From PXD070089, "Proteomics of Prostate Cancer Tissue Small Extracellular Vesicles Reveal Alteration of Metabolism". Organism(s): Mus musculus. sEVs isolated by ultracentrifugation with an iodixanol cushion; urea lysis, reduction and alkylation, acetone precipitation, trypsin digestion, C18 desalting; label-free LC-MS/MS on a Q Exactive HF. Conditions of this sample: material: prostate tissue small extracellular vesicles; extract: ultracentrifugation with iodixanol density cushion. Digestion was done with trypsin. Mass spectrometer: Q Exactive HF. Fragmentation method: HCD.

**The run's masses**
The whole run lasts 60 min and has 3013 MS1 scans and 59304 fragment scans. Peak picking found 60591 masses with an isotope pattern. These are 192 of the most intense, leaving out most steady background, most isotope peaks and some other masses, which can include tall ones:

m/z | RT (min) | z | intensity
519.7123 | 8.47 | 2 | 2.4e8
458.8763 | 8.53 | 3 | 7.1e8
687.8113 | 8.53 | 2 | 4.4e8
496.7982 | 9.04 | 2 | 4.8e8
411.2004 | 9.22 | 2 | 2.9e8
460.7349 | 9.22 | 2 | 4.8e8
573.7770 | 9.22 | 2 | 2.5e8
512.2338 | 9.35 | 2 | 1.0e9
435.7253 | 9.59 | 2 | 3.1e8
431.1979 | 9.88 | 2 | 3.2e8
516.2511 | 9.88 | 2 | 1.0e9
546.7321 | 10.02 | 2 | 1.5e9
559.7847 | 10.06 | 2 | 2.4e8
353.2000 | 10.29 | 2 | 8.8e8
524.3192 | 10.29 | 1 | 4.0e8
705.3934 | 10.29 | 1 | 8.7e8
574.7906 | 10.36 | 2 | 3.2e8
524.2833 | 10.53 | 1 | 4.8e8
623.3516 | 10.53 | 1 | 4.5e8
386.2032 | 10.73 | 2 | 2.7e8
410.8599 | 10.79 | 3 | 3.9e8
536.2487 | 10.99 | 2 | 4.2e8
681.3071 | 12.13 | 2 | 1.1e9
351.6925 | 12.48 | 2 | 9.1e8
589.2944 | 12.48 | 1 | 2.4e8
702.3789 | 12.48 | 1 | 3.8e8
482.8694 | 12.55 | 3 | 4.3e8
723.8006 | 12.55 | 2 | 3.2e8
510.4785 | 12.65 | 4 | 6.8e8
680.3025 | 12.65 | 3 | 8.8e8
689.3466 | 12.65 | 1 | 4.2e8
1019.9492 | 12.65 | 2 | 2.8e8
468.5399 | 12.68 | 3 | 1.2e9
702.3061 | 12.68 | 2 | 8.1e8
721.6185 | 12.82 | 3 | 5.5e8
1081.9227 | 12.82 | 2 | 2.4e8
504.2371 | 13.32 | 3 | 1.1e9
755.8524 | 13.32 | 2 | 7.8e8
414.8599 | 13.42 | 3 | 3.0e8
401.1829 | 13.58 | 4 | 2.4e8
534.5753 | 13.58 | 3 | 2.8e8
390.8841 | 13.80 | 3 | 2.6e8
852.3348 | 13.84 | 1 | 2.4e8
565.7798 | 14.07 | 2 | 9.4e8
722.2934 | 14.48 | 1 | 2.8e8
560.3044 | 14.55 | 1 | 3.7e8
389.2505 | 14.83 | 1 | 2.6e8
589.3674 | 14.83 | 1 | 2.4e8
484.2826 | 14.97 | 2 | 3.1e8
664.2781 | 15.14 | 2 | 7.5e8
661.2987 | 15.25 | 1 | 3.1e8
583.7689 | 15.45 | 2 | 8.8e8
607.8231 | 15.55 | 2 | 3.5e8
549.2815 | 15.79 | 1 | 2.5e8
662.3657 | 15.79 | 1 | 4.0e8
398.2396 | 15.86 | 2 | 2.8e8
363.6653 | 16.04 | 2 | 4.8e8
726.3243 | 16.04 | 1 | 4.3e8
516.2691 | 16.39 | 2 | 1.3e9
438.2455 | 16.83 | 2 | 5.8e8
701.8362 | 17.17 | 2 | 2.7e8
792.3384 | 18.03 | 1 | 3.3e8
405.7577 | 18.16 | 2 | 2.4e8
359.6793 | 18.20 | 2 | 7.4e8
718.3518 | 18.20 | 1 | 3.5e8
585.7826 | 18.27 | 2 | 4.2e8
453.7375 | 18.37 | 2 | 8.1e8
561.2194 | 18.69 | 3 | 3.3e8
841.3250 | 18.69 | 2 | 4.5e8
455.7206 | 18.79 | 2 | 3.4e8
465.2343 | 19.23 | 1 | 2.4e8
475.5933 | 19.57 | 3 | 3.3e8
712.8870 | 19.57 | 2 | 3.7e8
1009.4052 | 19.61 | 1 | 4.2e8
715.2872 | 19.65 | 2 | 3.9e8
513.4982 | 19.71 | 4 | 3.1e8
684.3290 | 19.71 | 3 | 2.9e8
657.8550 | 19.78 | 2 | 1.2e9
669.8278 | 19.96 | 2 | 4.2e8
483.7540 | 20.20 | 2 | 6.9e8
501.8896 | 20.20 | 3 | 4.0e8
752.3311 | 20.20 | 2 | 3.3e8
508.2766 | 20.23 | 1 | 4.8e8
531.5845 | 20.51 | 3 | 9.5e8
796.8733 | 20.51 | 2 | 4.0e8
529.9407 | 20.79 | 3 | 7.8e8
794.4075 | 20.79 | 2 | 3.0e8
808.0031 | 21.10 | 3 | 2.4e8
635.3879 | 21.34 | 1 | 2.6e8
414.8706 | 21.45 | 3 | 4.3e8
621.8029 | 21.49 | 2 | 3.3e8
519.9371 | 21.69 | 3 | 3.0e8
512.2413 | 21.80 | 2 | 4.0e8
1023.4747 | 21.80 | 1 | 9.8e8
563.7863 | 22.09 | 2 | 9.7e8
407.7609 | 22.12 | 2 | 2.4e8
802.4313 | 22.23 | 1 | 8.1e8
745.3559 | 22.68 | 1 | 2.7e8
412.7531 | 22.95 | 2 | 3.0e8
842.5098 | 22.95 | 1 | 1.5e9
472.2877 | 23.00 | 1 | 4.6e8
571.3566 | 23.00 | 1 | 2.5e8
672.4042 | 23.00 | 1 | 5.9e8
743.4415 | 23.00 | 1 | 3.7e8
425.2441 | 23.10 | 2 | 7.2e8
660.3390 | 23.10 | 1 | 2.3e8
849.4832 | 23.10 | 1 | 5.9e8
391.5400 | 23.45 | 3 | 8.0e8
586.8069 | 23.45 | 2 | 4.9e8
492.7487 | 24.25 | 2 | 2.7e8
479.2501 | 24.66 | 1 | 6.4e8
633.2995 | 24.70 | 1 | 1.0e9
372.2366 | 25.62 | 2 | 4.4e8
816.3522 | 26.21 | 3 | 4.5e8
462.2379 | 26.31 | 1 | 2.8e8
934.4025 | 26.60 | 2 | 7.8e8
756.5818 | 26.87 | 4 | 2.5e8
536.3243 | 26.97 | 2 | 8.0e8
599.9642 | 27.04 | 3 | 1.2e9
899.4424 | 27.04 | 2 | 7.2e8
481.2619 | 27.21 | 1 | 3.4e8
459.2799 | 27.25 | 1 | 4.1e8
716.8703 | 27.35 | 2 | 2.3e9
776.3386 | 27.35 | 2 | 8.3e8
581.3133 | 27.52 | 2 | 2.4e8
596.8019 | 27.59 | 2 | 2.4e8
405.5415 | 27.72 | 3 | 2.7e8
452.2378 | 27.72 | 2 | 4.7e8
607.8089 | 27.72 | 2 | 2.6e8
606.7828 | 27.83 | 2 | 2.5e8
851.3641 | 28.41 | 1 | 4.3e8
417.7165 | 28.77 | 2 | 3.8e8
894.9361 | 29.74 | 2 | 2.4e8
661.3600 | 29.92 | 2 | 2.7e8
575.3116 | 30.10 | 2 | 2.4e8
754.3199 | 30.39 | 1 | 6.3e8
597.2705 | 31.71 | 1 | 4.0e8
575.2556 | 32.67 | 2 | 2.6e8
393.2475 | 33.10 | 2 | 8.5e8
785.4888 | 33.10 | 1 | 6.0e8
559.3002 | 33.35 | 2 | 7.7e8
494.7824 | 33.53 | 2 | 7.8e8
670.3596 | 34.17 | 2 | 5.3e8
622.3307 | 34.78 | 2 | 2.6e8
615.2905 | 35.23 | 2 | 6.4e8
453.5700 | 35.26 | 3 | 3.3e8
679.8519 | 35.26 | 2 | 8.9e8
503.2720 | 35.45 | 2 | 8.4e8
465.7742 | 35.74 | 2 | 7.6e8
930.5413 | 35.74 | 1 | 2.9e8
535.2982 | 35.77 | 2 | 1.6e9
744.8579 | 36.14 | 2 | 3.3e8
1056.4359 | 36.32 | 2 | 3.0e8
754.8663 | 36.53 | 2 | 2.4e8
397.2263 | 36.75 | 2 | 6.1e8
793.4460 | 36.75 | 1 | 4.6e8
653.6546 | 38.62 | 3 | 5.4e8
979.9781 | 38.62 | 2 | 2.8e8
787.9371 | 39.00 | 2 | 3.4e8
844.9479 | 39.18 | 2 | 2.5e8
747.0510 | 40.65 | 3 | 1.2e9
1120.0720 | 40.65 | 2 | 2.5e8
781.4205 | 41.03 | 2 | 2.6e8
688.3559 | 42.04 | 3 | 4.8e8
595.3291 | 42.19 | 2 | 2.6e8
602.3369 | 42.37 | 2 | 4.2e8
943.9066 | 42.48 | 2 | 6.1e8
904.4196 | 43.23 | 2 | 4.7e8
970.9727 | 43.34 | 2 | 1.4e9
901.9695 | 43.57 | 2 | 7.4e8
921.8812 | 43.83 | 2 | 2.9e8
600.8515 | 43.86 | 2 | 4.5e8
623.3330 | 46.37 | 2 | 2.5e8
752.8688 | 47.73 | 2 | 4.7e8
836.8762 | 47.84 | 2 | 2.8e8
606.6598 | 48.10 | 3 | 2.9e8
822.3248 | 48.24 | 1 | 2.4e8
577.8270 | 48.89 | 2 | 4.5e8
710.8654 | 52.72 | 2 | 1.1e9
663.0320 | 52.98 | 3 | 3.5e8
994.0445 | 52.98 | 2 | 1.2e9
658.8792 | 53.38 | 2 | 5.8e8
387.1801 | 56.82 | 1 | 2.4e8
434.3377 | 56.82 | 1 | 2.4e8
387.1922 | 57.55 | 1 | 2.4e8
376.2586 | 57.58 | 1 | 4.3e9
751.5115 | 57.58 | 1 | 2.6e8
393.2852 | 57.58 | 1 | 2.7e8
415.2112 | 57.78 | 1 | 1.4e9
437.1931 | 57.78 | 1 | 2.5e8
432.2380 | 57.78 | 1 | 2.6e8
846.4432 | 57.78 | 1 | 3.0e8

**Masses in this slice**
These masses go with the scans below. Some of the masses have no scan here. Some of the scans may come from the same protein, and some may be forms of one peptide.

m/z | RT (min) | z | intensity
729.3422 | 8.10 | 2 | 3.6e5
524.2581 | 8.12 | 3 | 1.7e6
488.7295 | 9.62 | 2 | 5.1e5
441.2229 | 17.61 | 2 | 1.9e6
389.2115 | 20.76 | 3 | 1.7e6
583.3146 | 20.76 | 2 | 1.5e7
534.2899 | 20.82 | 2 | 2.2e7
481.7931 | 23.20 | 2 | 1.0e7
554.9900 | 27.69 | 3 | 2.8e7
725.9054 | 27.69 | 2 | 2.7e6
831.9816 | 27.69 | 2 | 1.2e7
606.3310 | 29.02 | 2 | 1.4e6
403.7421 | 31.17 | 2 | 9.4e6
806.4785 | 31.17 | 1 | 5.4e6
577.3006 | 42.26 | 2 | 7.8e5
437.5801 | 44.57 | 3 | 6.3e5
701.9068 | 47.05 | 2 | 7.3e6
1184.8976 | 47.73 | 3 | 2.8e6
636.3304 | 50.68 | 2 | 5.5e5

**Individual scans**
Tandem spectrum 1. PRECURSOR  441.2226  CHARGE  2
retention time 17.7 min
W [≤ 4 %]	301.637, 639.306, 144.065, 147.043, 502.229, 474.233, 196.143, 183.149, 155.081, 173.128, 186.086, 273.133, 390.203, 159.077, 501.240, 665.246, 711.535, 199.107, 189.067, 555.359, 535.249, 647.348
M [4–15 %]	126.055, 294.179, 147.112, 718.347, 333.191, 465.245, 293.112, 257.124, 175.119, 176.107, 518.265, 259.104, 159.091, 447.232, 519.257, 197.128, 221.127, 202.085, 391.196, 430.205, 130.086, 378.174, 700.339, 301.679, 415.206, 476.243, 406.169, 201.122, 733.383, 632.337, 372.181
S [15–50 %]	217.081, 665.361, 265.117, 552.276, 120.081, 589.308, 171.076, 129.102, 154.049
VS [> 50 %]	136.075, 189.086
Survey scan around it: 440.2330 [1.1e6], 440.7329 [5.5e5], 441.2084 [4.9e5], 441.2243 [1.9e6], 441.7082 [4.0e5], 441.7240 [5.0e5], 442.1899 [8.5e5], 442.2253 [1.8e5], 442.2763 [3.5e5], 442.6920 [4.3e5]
Ion assignments:
mz,ion
120.081,F immonium
129.102,y1-H2O
130.086,y1-NH3
147.112,y1
189.086,a2
217.081,b2
259.104,internal SGN
294.179,y2
391.196,y3-NH3
406.169,internal SGNF
447.232,y4-H2O
465.245,y4
535.249,y5-NH3
552.276,y5
647.348,y6-H2O
665.361,y6
Assignment: SELSGNFK 0.99

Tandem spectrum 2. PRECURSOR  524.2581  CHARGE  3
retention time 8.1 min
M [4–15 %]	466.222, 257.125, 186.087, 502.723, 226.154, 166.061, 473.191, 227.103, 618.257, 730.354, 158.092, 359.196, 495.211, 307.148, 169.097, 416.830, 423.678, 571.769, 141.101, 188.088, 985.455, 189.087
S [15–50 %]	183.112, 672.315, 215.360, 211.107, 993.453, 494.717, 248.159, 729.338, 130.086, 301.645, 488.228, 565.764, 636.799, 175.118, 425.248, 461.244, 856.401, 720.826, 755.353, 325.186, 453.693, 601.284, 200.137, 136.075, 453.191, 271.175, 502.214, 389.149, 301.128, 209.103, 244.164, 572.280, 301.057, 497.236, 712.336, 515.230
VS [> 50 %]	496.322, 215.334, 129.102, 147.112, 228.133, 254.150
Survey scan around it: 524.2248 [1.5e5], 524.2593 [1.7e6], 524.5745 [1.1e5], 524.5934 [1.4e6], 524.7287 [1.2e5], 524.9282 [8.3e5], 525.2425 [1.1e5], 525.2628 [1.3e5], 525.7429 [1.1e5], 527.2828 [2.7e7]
Ion assignments:
mz,ion
129.102,y1-H2O
130.086,y1-NH3
136.075,Y immonium
147.112,y1
200.137,a2
211.107,b2-NH3
228.133,b2
248.159,y2
257.125,internal NAA
271.175,a3
359.196,y3-NH3
488.228,y8-H2O 2+
497.236,y8 2+
565.764,y9 2+
601.284,y10 2+
636.799,y11 2+
672.315,y12 2+
720.826,y13-NH3 2+
729.338,y13 2+
755.353,y6
856.401,y7
993.453,y8
Assignment: LNAAAHHTSEYQTK 0.99

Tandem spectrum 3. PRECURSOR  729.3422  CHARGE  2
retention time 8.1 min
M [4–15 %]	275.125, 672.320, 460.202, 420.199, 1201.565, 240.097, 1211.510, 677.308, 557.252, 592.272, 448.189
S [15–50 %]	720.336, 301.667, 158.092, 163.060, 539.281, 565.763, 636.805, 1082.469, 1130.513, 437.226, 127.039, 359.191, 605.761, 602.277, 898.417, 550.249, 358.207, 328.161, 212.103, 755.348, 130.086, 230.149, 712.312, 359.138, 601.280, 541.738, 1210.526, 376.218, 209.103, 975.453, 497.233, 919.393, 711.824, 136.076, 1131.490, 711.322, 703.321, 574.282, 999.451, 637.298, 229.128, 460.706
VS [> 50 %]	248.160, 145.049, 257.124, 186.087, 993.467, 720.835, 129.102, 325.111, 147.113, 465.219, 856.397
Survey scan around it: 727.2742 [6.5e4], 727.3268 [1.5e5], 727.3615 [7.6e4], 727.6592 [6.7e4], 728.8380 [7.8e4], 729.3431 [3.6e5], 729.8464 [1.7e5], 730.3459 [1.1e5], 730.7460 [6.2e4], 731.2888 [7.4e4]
Against scan 2, this peptide measures about 113.08 Da lighter. The peaks in common include that scan's y6, y7, y8, y8 2+, y9 2+, y10 2+, y11 2+ and y12 2+.
Ion assignments:
mz,ion
129.102,y1-H2O
130.086,y1-NH3
136.076,Y immonium
147.113,y1
158.092,a2
186.087,b2
209.103,internal AH
229.128,a3
230.149,y2-H2O
240.097,b3-NH3
248.160,y2
257.124,b3
275.125,internal HH
328.161,b4
358.207,y3-H2O
359.191,y3-NH3
376.218,y3
420.199,y7-NH3 2+
437.226,a5
448.189,b5-NH3
460.202,b9 2+
460.706,b9 2+ isotope
465.219,b5
497.233,y8 2+
539.281,y4
541.738,b10 2+
557.252,y9-NH3 2+
565.763,y9 2+
574.282,a6
592.272,y10-H2O 2+
601.280,y10 2+
602.277,b6
605.761,b11 2+
636.805,y11 2+
672.320,y12 2+
703.321,b7
720.336,p-H2O 2+
720.835,p-NH3 2+
755.348,y6
856.397,y7
919.393,b9
975.453,y8-H2O
993.467,y8
1082.469,b10
1130.513,y9
1201.565,y10
1210.526,b11
Assignment: NAAAHHTSEYQTK 0.99

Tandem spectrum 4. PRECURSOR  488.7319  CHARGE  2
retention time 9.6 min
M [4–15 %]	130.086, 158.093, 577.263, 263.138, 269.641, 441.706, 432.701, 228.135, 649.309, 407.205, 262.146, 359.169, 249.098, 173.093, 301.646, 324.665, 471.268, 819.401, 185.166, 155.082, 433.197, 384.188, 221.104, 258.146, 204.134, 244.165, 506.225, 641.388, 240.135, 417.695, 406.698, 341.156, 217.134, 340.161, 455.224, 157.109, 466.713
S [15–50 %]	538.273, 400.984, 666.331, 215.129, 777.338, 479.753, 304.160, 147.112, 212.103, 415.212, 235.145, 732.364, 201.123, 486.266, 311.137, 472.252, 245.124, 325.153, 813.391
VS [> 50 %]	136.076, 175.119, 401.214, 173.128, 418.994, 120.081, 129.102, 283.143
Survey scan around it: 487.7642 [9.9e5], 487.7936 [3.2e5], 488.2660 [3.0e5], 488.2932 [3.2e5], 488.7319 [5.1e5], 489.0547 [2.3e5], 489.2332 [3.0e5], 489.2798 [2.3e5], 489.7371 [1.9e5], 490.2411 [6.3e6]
Ion assignments:
mz,ion
120.081,F immonium
136.076,Y immonium
157.109,y1-H2O
158.093,y1-NH3
175.119,y1
269.641,y4 2+
283.143,a2
304.160,y2
311.137,b2
324.665,y5-H2O 2+
325.153,y5-NH3 2+
384.188,y3-NH3
401.214,y3
407.205,y6 2+
538.273,y4
649.309,y5-NH3
666.331,y5
813.391,y6
Assignment: YFQHPER 0.90

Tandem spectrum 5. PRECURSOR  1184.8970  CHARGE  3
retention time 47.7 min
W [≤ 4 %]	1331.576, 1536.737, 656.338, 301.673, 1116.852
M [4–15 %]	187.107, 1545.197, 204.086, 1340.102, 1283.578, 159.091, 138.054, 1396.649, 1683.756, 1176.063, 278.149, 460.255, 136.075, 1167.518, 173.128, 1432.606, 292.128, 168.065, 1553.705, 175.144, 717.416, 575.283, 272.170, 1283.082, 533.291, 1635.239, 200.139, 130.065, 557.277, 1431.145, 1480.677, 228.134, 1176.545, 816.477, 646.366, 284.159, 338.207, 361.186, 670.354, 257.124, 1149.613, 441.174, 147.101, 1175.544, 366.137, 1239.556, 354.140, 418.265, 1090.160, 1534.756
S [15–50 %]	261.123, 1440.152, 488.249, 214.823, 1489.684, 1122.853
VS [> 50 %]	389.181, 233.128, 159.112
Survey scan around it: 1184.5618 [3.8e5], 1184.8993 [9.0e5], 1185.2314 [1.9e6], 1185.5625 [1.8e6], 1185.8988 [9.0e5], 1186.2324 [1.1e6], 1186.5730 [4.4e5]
Ion assignments: none made
Assignment: no reliable match

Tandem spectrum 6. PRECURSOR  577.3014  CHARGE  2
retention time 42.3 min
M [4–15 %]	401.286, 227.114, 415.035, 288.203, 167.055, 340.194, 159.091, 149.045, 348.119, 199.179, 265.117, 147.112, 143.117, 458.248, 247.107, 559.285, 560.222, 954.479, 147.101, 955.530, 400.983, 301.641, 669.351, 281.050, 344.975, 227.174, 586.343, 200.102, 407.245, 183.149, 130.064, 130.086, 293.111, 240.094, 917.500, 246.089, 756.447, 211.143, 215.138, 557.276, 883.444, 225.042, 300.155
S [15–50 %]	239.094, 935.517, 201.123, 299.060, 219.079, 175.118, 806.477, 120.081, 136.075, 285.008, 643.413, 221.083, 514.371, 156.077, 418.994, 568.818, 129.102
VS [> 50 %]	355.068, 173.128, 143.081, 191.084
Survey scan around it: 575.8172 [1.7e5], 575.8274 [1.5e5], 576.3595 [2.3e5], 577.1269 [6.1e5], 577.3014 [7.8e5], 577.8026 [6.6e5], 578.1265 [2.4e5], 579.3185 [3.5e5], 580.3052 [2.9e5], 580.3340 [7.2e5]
Ion assignments:
mz,ion
136.075,Y immonium
175.118,y1
191.084,a2
219.079,b2
288.203,y2
348.119,b3
401.286,y3
514.371,y4
643.413,y5
806.477,y6
917.500,y7-H2O
935.517,y7
Assignment: SMEYEILIR 0.99

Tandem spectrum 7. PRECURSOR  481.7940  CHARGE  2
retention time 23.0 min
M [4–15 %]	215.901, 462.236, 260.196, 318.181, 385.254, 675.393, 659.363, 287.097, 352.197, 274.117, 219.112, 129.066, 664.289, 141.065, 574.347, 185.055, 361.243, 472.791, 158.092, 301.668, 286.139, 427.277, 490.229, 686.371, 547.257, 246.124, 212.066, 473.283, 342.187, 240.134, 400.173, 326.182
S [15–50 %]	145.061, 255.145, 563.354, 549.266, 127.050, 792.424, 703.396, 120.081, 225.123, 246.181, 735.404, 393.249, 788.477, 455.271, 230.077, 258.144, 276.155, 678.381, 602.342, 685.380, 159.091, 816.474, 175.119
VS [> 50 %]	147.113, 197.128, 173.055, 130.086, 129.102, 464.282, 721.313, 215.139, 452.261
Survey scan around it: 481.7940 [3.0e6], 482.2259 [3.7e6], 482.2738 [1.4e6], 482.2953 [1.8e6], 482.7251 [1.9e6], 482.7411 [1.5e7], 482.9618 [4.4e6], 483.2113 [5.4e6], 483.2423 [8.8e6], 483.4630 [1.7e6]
Ion assignments:
mz,ion
120.081,F immonium
129.102,y1-H2O
130.086,y1-NH3
147.113,y1
260.196,y2
342.187,b3
352.197,b6 2+
361.243,y3
427.277,a4
455.271,b4
472.791,p-H2O 2+
473.283,p-NH3 2+
574.347,a5
602.342,b5
685.380,b6-H2O
788.477,a7
816.474,b7
Assignment: RGQIFTLK 0.95
Probably co-isolated: DGGGDVAFVK, charge 2, m/z 482.74; its peaks: b2 173.055, b3 230.077, y2 246.181, b4 287.097, y3 393.249, y4 464.282, y5 563.354, y6 678.381, y7 735.404, y8 792.424

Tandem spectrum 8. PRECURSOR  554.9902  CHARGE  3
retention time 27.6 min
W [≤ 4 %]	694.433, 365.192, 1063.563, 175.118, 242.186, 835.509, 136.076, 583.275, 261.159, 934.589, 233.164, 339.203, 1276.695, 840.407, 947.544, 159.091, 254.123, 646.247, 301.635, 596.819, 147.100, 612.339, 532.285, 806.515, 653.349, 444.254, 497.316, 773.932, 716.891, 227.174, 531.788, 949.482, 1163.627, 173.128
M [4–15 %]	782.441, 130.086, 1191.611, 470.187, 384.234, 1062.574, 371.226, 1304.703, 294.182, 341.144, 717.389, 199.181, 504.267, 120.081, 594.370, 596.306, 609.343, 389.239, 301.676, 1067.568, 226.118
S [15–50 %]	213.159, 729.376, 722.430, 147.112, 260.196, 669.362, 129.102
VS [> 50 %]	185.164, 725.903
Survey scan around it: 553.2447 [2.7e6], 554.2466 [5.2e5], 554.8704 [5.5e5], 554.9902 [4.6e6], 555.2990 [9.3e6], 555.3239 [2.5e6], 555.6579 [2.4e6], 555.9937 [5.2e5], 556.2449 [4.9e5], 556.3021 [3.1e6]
Ion assignments:
mz,ion
129.102,y1-H2O
130.086,y1-NH3
147.112,y1
185.164,a2
199.181,internal IL-CO
213.159,b2
226.118,internal QP
227.174,internal IL
242.186,y2-H2O
260.196,y2
339.203,internal PLQ
341.144,internal PQD
365.192,y6 2+
371.226,y3-H2O
384.234,internal LNR
389.239,y3
470.187,internal PQDE
497.316,internal ILNR
504.267,y4
583.275,internal PQDEL
612.339,y10 2+
669.362,y11 2+
716.891,y12-H2O 2+
717.389,y12-NH3 2+
725.903,y12 2+
729.376,y6
773.932,y13-NH3 2+
782.441,y13 2+
806.515,b7
840.407,y7-NH3
934.589,b8
1067.568,y9
Assignment: VILNRPLQPQDELK 0.99

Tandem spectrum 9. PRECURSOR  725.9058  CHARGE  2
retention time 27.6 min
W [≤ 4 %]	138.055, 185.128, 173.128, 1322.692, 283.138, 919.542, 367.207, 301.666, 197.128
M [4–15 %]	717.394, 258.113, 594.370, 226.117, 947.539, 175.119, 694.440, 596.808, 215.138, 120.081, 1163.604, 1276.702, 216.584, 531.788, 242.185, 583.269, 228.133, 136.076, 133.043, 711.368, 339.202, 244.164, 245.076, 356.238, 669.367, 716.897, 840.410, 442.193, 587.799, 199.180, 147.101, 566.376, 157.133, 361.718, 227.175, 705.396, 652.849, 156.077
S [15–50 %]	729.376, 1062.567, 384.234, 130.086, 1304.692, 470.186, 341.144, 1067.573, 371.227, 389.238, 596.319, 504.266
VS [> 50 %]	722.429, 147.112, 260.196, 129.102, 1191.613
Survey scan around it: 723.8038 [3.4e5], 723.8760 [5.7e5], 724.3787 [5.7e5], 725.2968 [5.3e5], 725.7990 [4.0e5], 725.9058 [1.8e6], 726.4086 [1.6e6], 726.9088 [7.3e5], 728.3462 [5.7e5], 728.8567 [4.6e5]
Compared with scan 8, this peptide measures about 212.15 Da lighter. The two peak together, so the shorter may have broken off the longer in the ion source. Shared peaks include that scan's y1, y2, y3, y4, y6, y9 and y11 2+. Shifted by that mass: scan 8's b7 to 594.370 (b5 here), b8 to 722.429 (b6 here).
Ion assignments:
mz,ion
129.102,y1-H2O
130.086,y1-NH3
147.112,y1
226.117,internal QP
228.133,b2
242.185,y2-H2O
245.076,internal DE
260.196,y2
339.202,internal PLQ
341.144,internal PQD
356.238,a3
361.718,b6 2+
367.207,b3-NH3
371.227,y3-H2O
384.234,b3
389.238,y3
470.186,internal PQDE
504.266,y4
531.788,b9 2+
566.376,a5
583.269,internal PQDEL
587.799,b10-NH3 2+
594.370,b5
652.849,b11 2+
669.367,y11 2+
705.396,b6-NH3
711.368,y6-H2O
716.897,p-H2O 2+
717.394,p-NH3 2+
722.429,b6
729.376,y6
840.410,y7-NH3
919.542,a8
947.539,b8
1062.567,b9
1067.573,y9
1191.613,b10
1276.702,a11
1304.692,b11
Assignment: LNRPLQPQDELK 0.99

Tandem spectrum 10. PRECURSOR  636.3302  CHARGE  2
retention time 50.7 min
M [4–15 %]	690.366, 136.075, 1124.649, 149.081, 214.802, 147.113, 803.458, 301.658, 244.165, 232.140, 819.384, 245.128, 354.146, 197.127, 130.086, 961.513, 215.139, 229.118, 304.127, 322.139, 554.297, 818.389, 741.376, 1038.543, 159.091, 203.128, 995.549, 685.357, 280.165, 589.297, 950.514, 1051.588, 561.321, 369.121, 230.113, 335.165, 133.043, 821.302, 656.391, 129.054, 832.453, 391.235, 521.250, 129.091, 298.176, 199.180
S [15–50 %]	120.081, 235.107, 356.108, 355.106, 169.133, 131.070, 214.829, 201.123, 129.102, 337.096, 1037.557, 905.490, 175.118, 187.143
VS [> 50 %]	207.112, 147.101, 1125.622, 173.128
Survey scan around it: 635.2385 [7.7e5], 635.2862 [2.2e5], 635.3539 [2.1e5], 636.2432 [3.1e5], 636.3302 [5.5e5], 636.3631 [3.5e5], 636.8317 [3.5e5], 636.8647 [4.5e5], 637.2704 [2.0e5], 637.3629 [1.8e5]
Ion assignments:
mz,ion
120.081,F immonium
129.102,y1-H2O
130.086,y1-NH3
147.113,y1
207.112,a2
235.107,b2
304.127,b3-H2O
322.139,b3
561.321,y5
690.366,y6
803.458,y7
950.514,y8
1037.557,y9
Assignment: SFSFLEDSLVK 0.99

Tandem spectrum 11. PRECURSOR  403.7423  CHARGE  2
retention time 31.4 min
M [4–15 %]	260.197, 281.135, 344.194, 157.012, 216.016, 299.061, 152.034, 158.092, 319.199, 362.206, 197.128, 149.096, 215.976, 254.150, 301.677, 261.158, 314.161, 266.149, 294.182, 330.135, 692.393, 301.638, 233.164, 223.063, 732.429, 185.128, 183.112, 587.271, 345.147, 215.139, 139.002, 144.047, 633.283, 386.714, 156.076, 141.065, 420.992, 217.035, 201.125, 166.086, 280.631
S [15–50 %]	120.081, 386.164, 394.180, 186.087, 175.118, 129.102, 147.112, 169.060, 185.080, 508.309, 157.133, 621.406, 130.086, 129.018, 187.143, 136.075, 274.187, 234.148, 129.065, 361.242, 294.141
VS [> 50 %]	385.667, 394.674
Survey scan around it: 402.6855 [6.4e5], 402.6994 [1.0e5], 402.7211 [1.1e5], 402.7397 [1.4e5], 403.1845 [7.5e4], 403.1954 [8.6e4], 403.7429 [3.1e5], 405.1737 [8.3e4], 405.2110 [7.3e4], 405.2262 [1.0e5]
Relative to scan 7, this peptide measures about 156.10 Da lighter. Shared peaks include scan 7's y1, y2 and y3. Shifted by that mass: scan 7's b3 to 186.087 (b2 here).
Ion assignments:
mz,ion
120.081,F immonium
129.102,y1-H2O
130.086,y1-NH3
147.112,y1
158.092,a2
169.060,b2-NH3
186.087,b2
260.197,y2
344.194,internal IFT-H2O
361.242,y3
362.206,internal IFT
508.309,y4
732.429,y6-NH3
Assignment: GQIFTLK 0.98

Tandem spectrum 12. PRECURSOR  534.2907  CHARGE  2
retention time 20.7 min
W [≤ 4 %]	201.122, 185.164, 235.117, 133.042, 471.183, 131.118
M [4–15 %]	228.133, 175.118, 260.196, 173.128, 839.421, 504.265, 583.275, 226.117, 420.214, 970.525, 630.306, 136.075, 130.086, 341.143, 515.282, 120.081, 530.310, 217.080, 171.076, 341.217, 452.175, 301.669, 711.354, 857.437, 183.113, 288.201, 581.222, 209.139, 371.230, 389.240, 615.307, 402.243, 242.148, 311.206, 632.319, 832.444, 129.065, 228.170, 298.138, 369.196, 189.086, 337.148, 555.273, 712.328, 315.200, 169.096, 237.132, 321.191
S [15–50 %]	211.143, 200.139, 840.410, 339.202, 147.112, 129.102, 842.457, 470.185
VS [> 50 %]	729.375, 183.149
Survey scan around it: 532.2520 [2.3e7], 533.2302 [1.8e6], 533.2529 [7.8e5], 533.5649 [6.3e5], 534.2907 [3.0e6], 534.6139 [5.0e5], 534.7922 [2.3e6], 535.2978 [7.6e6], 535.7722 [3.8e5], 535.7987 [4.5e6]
Relative to scan 9, the neutral mass is about 383.23 Da lighter. Shared peaks include scan 9's y1, y2, y3, y4 and y6. Moved by the same mass: that scan's b5 to 211.143 (b2 here), b6 to 339.202 (b3 here).
Ion assignments:
mz,ion
129.102,y1-H2O
130.086,y1-NH3
147.112,y1
183.149,a2
211.143,b2
226.117,internal QP
242.148,internal LQ
260.196,y2
311.206,a3
321.191,b3-H2O
339.202,b3
341.143,internal PQD
371.230,y3-H2O
389.240,y3
420.214,y7-H2O 2+
470.185,internal PQDE
504.265,y4
632.319,y5
729.375,y6
839.421,y7-H2O
840.410,y7-NH3
857.437,y7
970.525,y8
Assignment: PLQPQDELK 0.99

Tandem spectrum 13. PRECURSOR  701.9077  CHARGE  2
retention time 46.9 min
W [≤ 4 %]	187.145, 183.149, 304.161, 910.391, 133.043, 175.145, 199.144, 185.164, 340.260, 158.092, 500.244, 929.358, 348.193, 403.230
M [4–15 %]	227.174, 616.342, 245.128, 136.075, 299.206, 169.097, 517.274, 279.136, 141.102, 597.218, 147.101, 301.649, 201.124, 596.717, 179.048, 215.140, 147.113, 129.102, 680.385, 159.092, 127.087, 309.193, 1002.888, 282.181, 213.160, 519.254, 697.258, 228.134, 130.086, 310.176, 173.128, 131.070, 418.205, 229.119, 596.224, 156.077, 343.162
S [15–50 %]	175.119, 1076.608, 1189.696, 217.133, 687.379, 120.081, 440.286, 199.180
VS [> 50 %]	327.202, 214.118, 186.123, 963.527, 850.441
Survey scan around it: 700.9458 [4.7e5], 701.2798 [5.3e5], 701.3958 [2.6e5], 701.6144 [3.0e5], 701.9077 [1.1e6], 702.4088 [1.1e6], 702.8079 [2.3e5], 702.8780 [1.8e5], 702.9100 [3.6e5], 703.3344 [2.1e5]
Ion assignments:
mz,ion
136.075,Y immonium
158.092,y1-NH3
175.119,y1
185.164,internal VL-CO
186.123,a2
199.180,internal LI-CO
201.124,internal VE-CO
213.160,internal VL
214.118,b2
227.174,internal LI
229.119,internal VE
299.206,a3
304.161,y2
309.193,b3-H2O
310.176,b3-NH3
327.202,b3
340.260,internal LII
343.162,internal NVE
348.193,internal IYA
403.230,y3
440.286,b4
500.244,y4-NH3
517.274,y4
616.342,y5
687.379,y6
850.441,y7
963.527,y8
1076.608,y9
1189.696,y10
Assignment: NVLIIYAVNVER 0.99

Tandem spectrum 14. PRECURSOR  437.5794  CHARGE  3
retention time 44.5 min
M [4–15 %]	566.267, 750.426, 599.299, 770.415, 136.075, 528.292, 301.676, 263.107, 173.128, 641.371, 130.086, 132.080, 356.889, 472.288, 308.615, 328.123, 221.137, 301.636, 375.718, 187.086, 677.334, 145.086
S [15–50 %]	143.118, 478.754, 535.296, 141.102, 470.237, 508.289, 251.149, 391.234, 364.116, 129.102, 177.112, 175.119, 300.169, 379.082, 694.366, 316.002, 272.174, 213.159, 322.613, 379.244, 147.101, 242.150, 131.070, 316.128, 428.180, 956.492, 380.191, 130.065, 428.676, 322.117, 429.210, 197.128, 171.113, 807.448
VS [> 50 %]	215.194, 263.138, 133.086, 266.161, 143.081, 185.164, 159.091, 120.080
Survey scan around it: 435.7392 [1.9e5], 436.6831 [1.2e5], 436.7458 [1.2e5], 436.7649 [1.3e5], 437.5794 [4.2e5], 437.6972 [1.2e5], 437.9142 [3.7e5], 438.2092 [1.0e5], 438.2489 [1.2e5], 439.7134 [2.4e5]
Ion assignments:
mz,ion
120.080,F immonium
143.081,b2
159.091,W immonium
242.150,b3
263.138,y2
379.244,internal LHK
380.191,internal ELH
391.234,y3
429.210,internal LWE
470.237,y7-NH3 2+
478.754,y7 2+
508.289,internal ELHK
528.292,y4
535.296,y8 2+
566.267,internal WELH
641.371,y5
770.415,y6
956.492,y7
Assignment: AAVLWELHKPF 0.99

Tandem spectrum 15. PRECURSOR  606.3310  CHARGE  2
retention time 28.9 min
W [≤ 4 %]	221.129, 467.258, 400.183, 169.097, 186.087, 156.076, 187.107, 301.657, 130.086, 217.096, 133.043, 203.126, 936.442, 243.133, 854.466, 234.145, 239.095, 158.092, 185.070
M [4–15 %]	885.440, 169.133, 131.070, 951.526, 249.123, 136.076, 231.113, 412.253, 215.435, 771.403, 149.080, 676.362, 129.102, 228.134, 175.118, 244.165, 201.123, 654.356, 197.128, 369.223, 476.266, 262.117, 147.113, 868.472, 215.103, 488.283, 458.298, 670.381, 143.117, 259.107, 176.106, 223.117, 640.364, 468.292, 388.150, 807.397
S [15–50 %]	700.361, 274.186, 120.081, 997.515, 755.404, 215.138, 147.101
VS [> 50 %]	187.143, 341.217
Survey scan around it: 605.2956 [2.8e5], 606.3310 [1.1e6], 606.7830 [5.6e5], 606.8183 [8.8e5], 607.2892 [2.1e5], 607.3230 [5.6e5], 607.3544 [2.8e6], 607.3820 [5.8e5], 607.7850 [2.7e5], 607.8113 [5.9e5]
Ion assignments:
mz,ion
129.102,y1-H2O
130.086,y1-NH3
147.113,y1
187.143,a2
197.128,b2-H2O
215.138,b2
244.165,y2
341.217,y3
412.253,y4
640.364,y6
868.472,y8
997.515,y9
Assignment: TIEDIEVAPPK 0.98

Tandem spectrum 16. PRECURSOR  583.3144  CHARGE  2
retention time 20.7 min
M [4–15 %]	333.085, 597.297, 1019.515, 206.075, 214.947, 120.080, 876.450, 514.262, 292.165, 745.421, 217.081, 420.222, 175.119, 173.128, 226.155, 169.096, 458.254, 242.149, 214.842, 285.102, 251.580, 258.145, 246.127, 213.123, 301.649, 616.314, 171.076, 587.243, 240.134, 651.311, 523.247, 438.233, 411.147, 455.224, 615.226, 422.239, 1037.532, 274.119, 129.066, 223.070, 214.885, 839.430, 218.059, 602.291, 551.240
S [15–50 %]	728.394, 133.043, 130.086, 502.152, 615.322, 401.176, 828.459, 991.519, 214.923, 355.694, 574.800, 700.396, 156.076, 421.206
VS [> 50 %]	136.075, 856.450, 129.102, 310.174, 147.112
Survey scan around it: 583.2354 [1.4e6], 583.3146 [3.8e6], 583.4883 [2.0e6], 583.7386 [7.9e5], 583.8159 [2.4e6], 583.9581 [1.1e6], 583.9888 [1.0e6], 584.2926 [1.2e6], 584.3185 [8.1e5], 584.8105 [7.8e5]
Ion assignments:
mz,ion
129.102,y1-H2O
130.086,y1-NH3
136.075,Y immonium
147.112,y1
242.149,internal LQ
292.165,y2-H2O
310.174,y2
355.694,b6-H2O 2+
401.176,b3
420.222,y3-H2O
421.206,y3-NH3
438.233,y3
514.262,b4
574.800,p-NH3 2+
597.297,b5-H2O
700.396,a6
728.394,b6
828.459,a7
839.430,b7-NH3
856.450,b7
991.519,a8
1019.515,b8
Assignment: REDITLQYK 0.99
Probably co-isolated: HM[Oxidation]C[Carbamidomethyl]GLC[Carbamidomethyl]GDYNDDPKNDFQK, charge 4, m/z 583.24; its peaks: b2 285.102, y3 422.239, b4 502.152, y5 651.311, y7 876.450

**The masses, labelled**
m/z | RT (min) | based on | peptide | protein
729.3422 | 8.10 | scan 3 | NAAAHHTSEYQTK | Tgm4
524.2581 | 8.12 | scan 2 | LNAAAHHTSEYQTK | Tgm4
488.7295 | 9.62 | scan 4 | YFQHPER | Lamb1
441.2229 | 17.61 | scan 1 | SELSGNFK | Anxa13
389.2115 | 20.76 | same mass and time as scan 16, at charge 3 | REDITLQYK | a variant or close relative of Tgm4
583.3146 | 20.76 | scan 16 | REDITLQYK | a variant or close relative of Tgm4
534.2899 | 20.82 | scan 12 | PLQPQDELK | Tgm4
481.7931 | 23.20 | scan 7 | RGQIFTLK | Tgm4
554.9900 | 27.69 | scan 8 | VILNRPLQPQDELK | Tgm4
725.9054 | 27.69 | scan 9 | LNRPLQPQDELK | Tgm4
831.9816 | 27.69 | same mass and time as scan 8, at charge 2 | VILNRPLQPQDELK | Tgm4
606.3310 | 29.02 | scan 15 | TIEDIEVAPPK | Adh1
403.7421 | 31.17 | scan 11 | GQIFTLK | Tgm4
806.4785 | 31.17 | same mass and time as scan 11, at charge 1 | GQIFTLK | Tgm4
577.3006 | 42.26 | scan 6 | SMEYEILIR | Lamb1
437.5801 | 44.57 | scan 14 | AAVLWELHKPF | Adh1
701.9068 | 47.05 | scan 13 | NVLIIYAVNVER | Tgm4
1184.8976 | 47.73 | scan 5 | unlabelled | -
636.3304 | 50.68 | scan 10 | SFSFLEDSLVK | Fmo2

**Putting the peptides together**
- Scans 2, 3, 7, 8, 9, 11, 12, 13 and 16: 9 peptides of Protein-glutamine gamma-glutamyltransferase 4 (Tgm4, Q8BZH1) or of its close relatives.
- Scans 4 and 6: 2 peptides of Laminin subunit beta-1 (Lamb1, P02469). These scans cover residues 381-387 and 607-615 of its 1786 residues.
- Scans 14 and 15: 2 peptides of Alcohol dehydrogenase 1 (Adh1, P00329). These scans cover residues 12-33 of its 375 residues.